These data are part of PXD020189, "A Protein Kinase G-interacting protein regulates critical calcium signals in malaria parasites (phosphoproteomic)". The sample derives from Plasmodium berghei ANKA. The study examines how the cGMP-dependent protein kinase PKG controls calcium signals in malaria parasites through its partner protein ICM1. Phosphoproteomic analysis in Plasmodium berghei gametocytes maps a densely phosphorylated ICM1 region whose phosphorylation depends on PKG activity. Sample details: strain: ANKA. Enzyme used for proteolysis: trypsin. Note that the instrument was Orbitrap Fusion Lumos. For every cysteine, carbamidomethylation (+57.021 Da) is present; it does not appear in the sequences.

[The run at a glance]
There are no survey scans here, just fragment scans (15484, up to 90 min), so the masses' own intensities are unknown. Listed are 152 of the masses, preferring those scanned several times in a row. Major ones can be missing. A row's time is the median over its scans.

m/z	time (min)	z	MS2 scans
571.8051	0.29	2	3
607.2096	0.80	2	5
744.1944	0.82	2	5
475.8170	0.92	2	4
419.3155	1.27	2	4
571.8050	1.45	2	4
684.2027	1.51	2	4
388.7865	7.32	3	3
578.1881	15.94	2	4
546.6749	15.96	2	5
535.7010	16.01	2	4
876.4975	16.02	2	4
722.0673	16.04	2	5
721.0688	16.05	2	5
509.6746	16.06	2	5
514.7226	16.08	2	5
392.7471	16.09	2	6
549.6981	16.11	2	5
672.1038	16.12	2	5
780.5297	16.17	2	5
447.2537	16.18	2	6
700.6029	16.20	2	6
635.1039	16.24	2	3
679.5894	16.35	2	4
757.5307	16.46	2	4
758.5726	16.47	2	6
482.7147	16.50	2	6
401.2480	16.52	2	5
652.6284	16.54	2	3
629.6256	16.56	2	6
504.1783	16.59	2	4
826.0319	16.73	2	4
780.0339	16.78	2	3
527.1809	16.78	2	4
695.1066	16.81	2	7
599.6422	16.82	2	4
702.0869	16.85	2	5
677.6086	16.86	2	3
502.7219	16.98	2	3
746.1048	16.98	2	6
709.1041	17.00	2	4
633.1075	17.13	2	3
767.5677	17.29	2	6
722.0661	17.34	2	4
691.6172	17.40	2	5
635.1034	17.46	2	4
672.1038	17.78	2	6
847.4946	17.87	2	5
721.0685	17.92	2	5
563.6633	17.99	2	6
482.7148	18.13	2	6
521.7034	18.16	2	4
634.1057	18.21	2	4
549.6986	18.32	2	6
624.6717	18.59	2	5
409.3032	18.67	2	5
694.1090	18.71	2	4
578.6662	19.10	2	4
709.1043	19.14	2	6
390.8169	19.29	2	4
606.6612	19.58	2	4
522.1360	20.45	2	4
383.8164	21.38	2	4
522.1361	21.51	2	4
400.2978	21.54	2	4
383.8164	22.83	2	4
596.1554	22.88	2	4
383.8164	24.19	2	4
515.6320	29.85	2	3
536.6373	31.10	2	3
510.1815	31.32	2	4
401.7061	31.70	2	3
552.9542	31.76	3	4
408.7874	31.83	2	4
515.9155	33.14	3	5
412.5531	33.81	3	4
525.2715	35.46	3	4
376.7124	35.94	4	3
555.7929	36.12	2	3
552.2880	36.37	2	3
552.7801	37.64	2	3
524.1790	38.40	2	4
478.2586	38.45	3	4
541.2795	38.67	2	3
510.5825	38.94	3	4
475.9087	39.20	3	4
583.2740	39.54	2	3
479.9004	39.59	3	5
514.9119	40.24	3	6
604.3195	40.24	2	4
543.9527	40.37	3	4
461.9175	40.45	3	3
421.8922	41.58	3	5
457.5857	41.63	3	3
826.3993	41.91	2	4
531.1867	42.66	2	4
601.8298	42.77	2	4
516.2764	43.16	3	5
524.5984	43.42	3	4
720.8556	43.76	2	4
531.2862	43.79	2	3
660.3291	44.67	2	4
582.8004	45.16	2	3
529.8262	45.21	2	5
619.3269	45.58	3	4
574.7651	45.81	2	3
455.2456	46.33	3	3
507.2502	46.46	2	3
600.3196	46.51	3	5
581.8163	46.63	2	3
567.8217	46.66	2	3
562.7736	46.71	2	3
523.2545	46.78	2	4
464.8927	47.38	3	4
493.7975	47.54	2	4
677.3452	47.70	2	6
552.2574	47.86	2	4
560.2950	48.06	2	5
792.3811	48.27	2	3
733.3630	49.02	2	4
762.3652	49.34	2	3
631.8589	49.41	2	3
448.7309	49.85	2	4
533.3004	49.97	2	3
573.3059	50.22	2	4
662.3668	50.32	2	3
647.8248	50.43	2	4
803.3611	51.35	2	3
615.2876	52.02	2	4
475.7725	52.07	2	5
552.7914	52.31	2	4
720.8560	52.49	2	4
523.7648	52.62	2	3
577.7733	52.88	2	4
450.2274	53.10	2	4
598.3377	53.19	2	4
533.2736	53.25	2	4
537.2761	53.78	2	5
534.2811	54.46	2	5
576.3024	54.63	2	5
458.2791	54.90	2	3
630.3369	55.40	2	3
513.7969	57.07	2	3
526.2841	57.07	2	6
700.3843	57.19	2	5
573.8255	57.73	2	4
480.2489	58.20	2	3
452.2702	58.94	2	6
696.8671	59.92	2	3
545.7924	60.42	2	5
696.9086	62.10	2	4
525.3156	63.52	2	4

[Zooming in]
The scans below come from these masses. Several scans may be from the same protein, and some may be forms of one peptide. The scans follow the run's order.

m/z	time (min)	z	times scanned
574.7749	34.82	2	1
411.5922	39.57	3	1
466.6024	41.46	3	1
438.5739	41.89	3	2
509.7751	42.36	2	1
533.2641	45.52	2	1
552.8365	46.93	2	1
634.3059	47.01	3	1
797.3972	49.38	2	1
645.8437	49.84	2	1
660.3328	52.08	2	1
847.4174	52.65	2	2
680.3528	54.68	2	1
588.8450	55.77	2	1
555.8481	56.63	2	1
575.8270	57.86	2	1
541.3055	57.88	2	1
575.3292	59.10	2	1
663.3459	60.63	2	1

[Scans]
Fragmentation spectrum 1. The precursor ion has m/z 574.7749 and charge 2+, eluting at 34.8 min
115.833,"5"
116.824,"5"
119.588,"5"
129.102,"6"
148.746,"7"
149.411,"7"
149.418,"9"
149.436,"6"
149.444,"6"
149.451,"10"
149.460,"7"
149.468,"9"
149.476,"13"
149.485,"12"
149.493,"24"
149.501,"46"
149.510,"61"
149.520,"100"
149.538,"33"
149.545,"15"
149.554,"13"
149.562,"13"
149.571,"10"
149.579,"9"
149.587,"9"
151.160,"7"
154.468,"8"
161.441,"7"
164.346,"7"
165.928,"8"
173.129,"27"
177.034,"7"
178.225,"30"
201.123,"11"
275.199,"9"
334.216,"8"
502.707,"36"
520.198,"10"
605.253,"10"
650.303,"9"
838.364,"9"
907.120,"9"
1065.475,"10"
Annotation:
- 605.253: y5
- 201.123: b2 +SL
- 129.102: y1-H2O
- 173.129: a2
Likeliest peptide: SLETLDDNNK
Reliability: toss-up, 45%
Protein: Fam-c protein (PBANKA_1465000, A0A509AT71), if the peptide is right

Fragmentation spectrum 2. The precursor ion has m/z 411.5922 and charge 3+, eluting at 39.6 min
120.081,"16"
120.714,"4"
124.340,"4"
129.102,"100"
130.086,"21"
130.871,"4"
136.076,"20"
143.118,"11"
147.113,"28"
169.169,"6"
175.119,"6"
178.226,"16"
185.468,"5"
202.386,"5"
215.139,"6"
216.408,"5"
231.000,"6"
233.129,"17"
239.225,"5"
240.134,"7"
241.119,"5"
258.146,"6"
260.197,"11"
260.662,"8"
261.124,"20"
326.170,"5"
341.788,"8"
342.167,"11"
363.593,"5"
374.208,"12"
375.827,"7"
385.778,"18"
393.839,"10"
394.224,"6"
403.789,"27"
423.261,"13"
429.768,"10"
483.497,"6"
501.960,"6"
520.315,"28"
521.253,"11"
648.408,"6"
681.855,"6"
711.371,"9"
Annotation:
- 147.113: y1 +K
- 260.197: y2 +L
- 423.261: y3 +Y
- 520.315: y4 +P
- 260.662: y4++
- 648.408: y5 +K
- 258.146: b2 +KE
- 129.102: y1-H2O
- 130.086: y1-NH3
- 240.134: b2-H2O
- 241.119: b2-NH3
- 342.167: b3-NH3
- 374.208: internal PYL
- 136.076: immonium Y
Likeliest peptide: KETLLKPYLK
Reliability: near certain, 99%
Protein: DNA-directed DNA polymerase (PBANKA_1129100, A0A509AL31)

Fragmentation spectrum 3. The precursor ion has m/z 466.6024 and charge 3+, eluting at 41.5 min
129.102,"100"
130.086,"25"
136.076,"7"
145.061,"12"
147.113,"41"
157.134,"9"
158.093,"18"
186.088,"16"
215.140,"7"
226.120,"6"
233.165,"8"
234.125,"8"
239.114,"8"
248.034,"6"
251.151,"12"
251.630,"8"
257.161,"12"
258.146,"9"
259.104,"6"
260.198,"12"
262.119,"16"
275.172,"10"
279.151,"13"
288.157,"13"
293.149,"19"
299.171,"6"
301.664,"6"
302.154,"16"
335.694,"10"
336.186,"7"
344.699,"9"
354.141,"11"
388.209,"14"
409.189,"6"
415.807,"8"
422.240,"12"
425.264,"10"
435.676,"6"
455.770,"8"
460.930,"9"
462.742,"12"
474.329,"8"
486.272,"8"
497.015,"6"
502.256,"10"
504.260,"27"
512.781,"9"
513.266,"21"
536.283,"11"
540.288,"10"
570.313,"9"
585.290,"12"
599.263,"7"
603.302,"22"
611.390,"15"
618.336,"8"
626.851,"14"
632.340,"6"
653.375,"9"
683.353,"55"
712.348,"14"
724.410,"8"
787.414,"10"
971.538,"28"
Annotation:
- 147.113: y1 +K
- 260.198: y2 +I
- 474.329: y4 +TI
- 611.390: y5 +H
- 971.538: y8 +SCI
- 486.272: y8++
- 787.414: b7
- 462.742: b8++ +H
- 513.266: b9++ +T
- 129.102: y1-H2O
- 130.086: y1-NH3
- 226.120: b2-NH3
- 504.260: b9-H2O++
- 460.930: parent-NH3+++
- 299.171: internal NAI
Likeliest peptide: KNAISCIHTIIK
Reliability: near certain, 99%
Protein: Coatomer subunit beta, putative (PBANKA_1014900, A0A509AJP0)

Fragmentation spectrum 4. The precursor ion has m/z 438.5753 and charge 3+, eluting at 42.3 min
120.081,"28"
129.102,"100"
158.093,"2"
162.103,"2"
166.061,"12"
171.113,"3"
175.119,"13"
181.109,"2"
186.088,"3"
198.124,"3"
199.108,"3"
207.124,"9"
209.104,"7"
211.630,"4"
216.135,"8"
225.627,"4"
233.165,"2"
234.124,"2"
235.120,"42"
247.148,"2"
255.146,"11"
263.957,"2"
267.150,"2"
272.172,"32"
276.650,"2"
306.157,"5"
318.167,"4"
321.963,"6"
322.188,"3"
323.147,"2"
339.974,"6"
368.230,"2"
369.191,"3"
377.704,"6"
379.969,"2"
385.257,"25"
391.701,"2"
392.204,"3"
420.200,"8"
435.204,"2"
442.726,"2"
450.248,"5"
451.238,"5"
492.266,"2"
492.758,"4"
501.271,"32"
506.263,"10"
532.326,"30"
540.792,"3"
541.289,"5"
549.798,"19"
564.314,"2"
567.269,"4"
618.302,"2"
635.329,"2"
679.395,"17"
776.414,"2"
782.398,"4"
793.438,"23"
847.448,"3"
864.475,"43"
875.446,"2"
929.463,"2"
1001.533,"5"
Annotation:
- 175.119: y1 +R
- 272.172: y2 +P
- 385.257: y3 +L
- 532.326: y4 +F
- 679.395: y5 +F
- 793.438: y6 +N
- 864.475: y7 +A
- 1001.533: y8 +H
- 501.271: y8++
- 549.798: y9++ +P
- 216.135: b2 +SK
- 450.248: b4 +PH
- 225.627: b4++
- 635.329: b6 +AN
- 318.167: b6++
- 782.398: b7 +F
- 391.701: b7++
- 929.463: b8 +F
- 158.093: y1-NH3
- 255.146: y2-NH3
- 368.230: y3-NH3
- 776.414: y6-NH3
- 847.448: y7-NH3
- 492.758: y8-NH3++
- 541.289: y9-NH3++
- 198.124: b2-H2O
- 199.108: b2-NH3
- 618.302: b6-NH3
- 181.109: internal HA-CO
- 186.088: internal AN
- 207.124: internal PH-CO
- 209.104: internal HA
- 235.120: internal PH
- 306.157: internal PHA
- 323.147: internal HAN
- 420.200: internal PHAN
- 567.269: internal PHANF
- 120.081: immonium F
Likeliest peptide: SKPHANFFLPR
Reliability: near certain, 98%
Protein: DNA-directed DNA polymerase (PBANKA_1129100, A0A509AL31)

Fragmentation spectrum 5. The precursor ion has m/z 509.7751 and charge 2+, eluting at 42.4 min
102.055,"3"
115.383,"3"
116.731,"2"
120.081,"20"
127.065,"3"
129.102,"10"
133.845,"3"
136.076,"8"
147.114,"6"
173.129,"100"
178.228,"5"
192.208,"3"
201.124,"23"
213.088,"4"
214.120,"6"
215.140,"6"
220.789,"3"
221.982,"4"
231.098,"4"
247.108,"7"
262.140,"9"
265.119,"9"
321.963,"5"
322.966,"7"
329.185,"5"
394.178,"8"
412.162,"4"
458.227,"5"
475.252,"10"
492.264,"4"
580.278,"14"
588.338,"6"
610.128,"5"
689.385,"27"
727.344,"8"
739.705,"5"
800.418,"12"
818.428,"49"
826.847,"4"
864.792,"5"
Annotation:
- 147.114: y1 +K
- 262.140: y2 +D
- 475.252: y4 +NV
- 588.338: y5 +L
- 689.385: y6 +T
- 818.428: y7 +E
- 201.124: b2 +SL
- 129.102: y1-H2O
- 458.227: y4-NH3
- 800.418: y7-H2O
- 173.129: a2
- 213.088: internal ET-H2O
- 214.120: internal NV
- 215.140: internal TL
- 231.098: internal ET
- 329.185: internal TLN
- 102.055: immonium E
Likeliest peptide: SLETLNVDK
Reliability: near certain, 99%
Protein: Fam-c protein (PBANKA_1465000, A0A509AT71)

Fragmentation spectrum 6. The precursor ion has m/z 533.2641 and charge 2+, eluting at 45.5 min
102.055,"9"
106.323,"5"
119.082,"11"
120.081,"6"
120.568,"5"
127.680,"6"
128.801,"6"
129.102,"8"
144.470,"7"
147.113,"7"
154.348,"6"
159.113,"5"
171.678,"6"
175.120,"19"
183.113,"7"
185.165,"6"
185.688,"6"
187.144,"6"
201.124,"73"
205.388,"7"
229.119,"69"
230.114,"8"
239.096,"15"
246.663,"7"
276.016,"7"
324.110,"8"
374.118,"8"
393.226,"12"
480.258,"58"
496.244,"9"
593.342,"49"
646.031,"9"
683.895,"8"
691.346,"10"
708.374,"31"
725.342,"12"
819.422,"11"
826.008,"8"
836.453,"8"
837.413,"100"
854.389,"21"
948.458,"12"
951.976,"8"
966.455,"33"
Annotation:
- 175.120: y1 +R
- 393.226: y3 +FA
- 480.258: y4 +S
- 593.342: y5 +I
- 708.374: y6 +D
- 837.413: y7 +E
- 966.455: y8 +E
- 229.119: b2 +VE
- 691.346: y6-NH3
- 201.124: a2
- 374.118: internal EED
- 102.055: immonium E
- 120.081: immonium F
Likeliest peptide: VEEDISFAR
Reliability: near certain, 99%
Protein: DNA-directed DNA polymerase (PBANKA_1129100, A0A509AL31)

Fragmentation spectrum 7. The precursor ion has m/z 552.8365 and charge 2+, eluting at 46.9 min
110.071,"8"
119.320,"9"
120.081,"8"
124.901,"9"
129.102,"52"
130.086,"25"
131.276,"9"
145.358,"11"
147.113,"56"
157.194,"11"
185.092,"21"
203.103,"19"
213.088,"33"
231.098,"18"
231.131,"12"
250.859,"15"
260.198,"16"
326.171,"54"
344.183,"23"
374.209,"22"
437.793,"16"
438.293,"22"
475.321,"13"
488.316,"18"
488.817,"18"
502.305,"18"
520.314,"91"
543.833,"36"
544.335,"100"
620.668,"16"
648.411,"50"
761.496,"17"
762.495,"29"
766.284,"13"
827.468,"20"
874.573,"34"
Compared with scan 2, the neutral mass is about 128.10 Da lighter. Shared peaks include that scan's y1, y2, y4 and y5.
Annotation:
- 147.113: y1 +K
- 260.198: y2 +L
- 520.314: y4 +PY
- 648.411: y5 +K
- 761.496: y6 +L
- 874.573: y7 +L
- 437.793: y7++
- 488.316: y8++ +T
- 231.098: b2 +ET
- 344.183: b3 +L
- 129.102: y1-H2O
- 130.086: y1-NH3
- 502.305: y4-H2O
- 213.088: b2-H2O
- 326.171: b3-H2O
- 827.468: b7-H2O
- 203.103: a2
- 543.833: parent-H2O++
- 374.209: internal PYL
- 488.817: y8++ M+1
Likeliest peptide: ETLLKPYLK
Reliability: near certain, 99%
Protein: DNA-directed DNA polymerase (PBANKA_1129100, A0A509AL31)

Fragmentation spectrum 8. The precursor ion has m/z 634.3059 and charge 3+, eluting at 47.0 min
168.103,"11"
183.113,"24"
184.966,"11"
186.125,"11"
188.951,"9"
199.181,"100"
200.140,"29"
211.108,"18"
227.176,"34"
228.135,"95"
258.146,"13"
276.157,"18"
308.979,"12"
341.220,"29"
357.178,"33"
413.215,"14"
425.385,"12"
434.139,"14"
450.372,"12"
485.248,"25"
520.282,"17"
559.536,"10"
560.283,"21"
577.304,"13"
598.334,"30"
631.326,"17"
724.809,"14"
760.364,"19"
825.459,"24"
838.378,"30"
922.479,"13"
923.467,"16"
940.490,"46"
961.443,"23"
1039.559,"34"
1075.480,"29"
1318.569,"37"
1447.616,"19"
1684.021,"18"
Annotation:
- 276.157: y2 +EK
- 413.215: y3 +H
- 560.283: y4 +F
- 631.326: y5 +A
- 760.364: y6 +E
- 961.443: y8 +SN
- 1075.480: y9 +N
- 1318.569: y11 +NE
- 1447.616: y12 +E
- 227.176: b2 +LL
- 341.220: b3 +N
- 940.490: b8
- 258.146: y2-H2O
- 922.479: b8-H2O
- 199.181: a2
- 357.178: internal NLE
Likeliest peptide: LLNLENENSNEAFHEK
Reliability: near certain, 99%
Protein: DNA-directed DNA polymerase (PBANKA_1129100, A0A509AL31)
Looks chimeric with: INVDNIISNHK, 2+, precursor 633.84. Ions: b2 228.135, y4 485.248, y5 598.334, y7 825.459, y9 1039.559

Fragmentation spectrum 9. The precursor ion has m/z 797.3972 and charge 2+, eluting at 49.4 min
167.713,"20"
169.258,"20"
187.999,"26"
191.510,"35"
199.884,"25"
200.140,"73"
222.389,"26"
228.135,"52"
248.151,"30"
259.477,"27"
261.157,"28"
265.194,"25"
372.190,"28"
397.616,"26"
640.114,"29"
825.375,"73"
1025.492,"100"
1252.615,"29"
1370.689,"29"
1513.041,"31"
Annotation:
- 261.157: y2 +NK
- 825.375: y7
- 1025.492: y9 +SI
- 1252.615: y11 +NI
- 228.135: b2 +NL
- 200.140: a2
Likeliest peptide: NLNNISISYAQDNK
Reliability: very likely, 90%
Protein: E1 ubiquitin-activating enzyme (PBANKA_1440700, A0A509AV22)

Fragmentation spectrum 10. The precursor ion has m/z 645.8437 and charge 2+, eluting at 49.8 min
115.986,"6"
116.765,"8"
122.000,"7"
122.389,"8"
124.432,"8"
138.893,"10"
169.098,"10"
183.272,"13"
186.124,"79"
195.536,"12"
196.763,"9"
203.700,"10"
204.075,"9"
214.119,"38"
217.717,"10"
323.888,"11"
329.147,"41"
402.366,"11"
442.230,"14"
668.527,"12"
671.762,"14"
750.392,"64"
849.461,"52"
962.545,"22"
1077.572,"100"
Annotation:
- 750.392: y6
- 849.461: y7 +V
- 962.545: y8 +I
- 1077.572: y9 +D
- 214.119: b2 +NV
- 329.147: b3 +D
- 442.230: b4 +I
- 186.124: a2
Likeliest peptide: NVDIVNQGIYR
Reliability: very likely, 90%
Protein: DNA-directed DNA polymerase (PBANKA_1129100, A0A509AL31)

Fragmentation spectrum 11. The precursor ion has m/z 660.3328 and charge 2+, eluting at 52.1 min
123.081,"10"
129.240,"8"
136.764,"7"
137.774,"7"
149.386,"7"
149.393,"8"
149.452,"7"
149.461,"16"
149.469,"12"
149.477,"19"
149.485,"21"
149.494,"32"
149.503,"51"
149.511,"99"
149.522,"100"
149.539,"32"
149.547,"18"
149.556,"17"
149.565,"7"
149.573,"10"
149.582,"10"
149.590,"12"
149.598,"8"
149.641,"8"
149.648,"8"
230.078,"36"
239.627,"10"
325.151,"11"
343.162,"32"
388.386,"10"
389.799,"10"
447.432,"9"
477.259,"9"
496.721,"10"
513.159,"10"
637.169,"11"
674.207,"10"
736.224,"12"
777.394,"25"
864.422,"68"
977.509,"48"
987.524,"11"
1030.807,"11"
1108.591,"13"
Annotation:
- 777.394: y6
- 864.422: y7 +S
- 977.509: y8 +I
- 230.078: b2 +ND
- 343.162: b3 +L
- 325.151: b3-H2O
Likeliest peptide: NDLISPNEYVR
Reliability: very likely, 90%
Protein: Coatomer subunit beta, putative (PBANKA_1014900, A0A509AJP0)

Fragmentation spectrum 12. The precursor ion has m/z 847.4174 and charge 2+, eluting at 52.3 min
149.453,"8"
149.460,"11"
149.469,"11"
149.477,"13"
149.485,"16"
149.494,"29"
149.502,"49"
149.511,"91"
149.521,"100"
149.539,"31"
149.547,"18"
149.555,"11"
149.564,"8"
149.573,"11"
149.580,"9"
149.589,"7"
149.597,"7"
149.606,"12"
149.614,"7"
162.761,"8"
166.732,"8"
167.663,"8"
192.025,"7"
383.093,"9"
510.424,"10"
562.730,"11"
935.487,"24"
Annotation: -
Likeliest peptide: unknown

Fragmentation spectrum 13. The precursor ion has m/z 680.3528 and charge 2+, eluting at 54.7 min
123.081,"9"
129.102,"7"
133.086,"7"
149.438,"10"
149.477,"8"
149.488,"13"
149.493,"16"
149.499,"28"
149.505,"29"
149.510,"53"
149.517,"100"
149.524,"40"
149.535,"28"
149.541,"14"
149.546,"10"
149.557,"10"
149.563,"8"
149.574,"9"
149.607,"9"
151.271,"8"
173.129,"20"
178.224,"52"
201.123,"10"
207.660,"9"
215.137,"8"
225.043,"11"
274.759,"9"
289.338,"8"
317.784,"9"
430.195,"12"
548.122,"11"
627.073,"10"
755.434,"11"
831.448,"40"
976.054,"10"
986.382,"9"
Annotation: -
Likeliest peptide: none found

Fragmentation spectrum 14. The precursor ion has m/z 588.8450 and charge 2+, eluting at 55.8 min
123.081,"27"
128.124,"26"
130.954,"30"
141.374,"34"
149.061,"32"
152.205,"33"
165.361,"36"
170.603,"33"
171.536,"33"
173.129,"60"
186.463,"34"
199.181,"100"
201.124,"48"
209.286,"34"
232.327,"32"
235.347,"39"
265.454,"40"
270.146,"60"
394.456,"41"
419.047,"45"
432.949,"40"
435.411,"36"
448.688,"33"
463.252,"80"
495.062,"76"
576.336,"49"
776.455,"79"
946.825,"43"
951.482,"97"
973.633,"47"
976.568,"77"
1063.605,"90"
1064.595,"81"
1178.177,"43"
Annotation:
- 463.252: y4
- 576.336: y5 +L
- 776.455: y7 +SL
- 976.568: y9 +SL
- 1063.605: y10 +S
- 201.124: b2 +IS
- 270.146: b3-H2O
- 173.129: a2
Likeliest peptide: ISSLSLLTTNK
Reliability: near certain, 99%
Protein: DNA-directed DNA polymerase (PBANKA_1129100, A0A509AL31)

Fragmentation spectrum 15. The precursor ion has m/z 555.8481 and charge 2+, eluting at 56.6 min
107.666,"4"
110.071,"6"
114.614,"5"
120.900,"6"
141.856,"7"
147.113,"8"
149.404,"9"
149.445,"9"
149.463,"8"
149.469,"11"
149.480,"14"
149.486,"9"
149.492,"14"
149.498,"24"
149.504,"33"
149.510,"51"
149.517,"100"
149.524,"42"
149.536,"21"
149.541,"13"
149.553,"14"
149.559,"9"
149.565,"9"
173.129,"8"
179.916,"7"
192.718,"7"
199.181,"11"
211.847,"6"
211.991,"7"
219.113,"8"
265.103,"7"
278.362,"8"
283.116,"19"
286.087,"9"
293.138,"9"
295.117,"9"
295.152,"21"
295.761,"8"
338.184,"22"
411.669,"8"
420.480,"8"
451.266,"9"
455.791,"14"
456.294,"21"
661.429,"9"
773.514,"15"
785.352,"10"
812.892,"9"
Annotation:
- 147.113: y1 +K
- 773.514: y7
- 455.791: y8++ +H
- 338.184: b3 +SIH
- 451.266: b4 +I
- 173.129: a2
- 110.071: immonium H
Likeliest peptide: SIHILSSIIK
Reliability: very likely, 90%
Protein: Coatomer subunit beta, putative (PBANKA_1014900, A0A509AJP0)

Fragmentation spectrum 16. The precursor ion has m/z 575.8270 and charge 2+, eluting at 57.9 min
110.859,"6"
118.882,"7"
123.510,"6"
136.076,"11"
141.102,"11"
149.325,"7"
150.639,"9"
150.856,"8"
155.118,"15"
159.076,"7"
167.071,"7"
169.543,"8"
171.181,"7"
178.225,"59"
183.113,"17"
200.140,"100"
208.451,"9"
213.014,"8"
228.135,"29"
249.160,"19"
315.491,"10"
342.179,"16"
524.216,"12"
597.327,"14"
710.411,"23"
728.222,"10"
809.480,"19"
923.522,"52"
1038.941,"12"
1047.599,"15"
Annotation:
- 597.327: y5
- 710.411: y6 +I
- 809.480: y7 +V
- 923.522: y8 +N
- 228.135: b2 +NI
- 342.179: b3 +N
- 200.140: a2
- 136.076: immonium Y
Likeliest peptide: NINVISYVTK
Reliability: very likely, 90%
Protein: E1 ubiquitin-activating enzyme (PBANKA_1440700, A0A509AV22)

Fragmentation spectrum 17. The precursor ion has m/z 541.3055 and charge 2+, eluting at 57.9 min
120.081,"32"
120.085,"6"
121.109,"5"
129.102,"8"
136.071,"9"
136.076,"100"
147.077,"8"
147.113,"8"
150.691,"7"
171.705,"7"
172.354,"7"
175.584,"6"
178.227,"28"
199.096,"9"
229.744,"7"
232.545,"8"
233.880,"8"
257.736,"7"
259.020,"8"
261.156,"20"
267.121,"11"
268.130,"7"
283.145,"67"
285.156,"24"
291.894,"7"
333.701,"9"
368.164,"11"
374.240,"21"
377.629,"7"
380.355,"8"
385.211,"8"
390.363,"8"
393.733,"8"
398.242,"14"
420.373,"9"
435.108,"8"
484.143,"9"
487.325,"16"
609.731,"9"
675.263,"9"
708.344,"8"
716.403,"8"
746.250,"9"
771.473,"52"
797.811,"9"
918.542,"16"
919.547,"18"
Annotation:
- 147.113: y1 +K
- 261.156: y2 +N
- 374.240: y3 +L
- 487.325: y4 +I
- 771.473: y7 +GNI
- 918.542: y8 +F
- 368.164: b3 +YFG
- 129.102: y1-H2O
- 283.145: a2
- 285.156: internal GNI
- 398.242: internal GNII
- 120.081: immonium F
- 136.076: immonium Y
- 919.547: y8 M+1
Likeliest peptide: YFGNIILNK
Reliability: near certain, 99%
Protein: Uncharacterized protein (PBANKA_0914200, A0A509AI14)

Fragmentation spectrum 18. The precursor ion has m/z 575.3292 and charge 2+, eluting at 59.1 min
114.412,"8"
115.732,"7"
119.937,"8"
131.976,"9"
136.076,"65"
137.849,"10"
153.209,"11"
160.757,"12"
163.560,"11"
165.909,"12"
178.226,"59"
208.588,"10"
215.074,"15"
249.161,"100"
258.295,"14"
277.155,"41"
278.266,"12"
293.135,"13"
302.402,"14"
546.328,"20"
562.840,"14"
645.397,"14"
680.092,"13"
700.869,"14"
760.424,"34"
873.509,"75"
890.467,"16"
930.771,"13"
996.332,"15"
Annotation:
- 546.328: y5
- 645.397: y6 +V
- 760.424: y7 +D
- 873.509: y8 +L
- 277.155: b2 +YI
- 890.467: b8
- 249.161: a2
- 136.076: immonium Y
Likeliest peptide: YILDVASQIK
Reliability: near certain, 99%
Protein: E1 ubiquitin-activating enzyme (PBANKA_1440700, A0A509AV22)

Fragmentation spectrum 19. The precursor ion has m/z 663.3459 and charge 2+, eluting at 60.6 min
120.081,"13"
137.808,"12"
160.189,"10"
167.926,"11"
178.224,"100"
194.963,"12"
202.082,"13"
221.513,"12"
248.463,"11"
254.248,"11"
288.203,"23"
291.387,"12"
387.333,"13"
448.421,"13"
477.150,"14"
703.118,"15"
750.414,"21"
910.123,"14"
Annotation:
- 288.203: y2 +LR
- 750.414: y6
- 120.081: immonium F
Likeliest peptide: FNSNIIYADLR
Reliability: toss-up, 60%
Protein: DNA-directed DNA polymerase (PBANKA_1129100, A0A509AL31), if the peptide is right

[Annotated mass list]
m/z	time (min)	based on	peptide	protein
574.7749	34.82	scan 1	SLETLDDNNK (only a guess)	Fam-c protein (A0A509AT71), if the peptide is right
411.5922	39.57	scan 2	KETLLKPYLK	DNA-directed DNA polymerase (A0A509AL31)
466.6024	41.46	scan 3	KNAISCIHTIIK	Coatomer subunit beta, putative (A0A509AJP0)
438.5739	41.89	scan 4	SKPHANFFLPR	DNA-directed DNA polymerase (A0A509AL31)
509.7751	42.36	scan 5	SLETLNVDK	Fam-c protein (A0A509AT71)
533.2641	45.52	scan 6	VEEDISFAR	DNA-directed DNA polymerase (A0A509AL31)
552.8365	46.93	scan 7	ETLLKPYLK	DNA-directed DNA polymerase (A0A509AL31)
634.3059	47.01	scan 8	LLNLENENSNEAFHEK	DNA-directed DNA polymerase (A0A509AL31)
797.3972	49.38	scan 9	NLNNISISYAQDNK	E1 ubiquitin-activating enzyme (A0A509AV22)
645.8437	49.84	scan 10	NVDIVNQGIYR	DNA-directed DNA polymerase (A0A509AL31)
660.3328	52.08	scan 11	NDLISPNEYVR	Coatomer subunit beta, putative (A0A509AJP0)
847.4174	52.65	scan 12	no label	-
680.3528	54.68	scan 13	no label	-
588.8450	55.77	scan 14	ISSLSLLTTNK	DNA-directed DNA polymerase (A0A509AL31)
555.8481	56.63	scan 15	SIHILSSIIK	Coatomer subunit beta, putative (A0A509AJP0)
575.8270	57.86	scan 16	NINVISYVTK	E1 ubiquitin-activating enzyme (A0A509AV22)
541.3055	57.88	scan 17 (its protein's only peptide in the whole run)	YFGNIILNK	Uncharacterized protein (A0A509AI14) (rests on one peptide)
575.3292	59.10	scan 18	YILDVASQIK	E1 ubiquitin-activating enzyme (A0A509AV22)
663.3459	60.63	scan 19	FNSNIIYADLR (uncertain)	DNA-directed DNA polymerase (A0A509AL31), if the peptide is right

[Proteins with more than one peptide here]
- Scans 2, 4, 6, 7, 8, 10 and 14: 7 peptides of DNA-directed DNA polymerase (PBANKA_1129100, A0A509AL31). These scans cover residues 1606-1615, 1712-1722, 2062-2070, 2137-2147, 2318-2328 and 2652-2667 of its 2826 residues. Scan 19 may belong here too.
- Scans 3, 11 and 15: 3 peptides of Coatomer subunit beta, putative (PBANKA_1014900, A0A509AJP0). These scans cover residues 108-118, 154-165 and 796-805 of its 1256 residues.
- Scans 9, 16 and 18: 3 peptides of E1 ubiquitin-activating enzyme (PBANKA_1440700, A0A509AV22). These scans cover residues 575-584, 823-832 and 849-862 of its 1120 residues.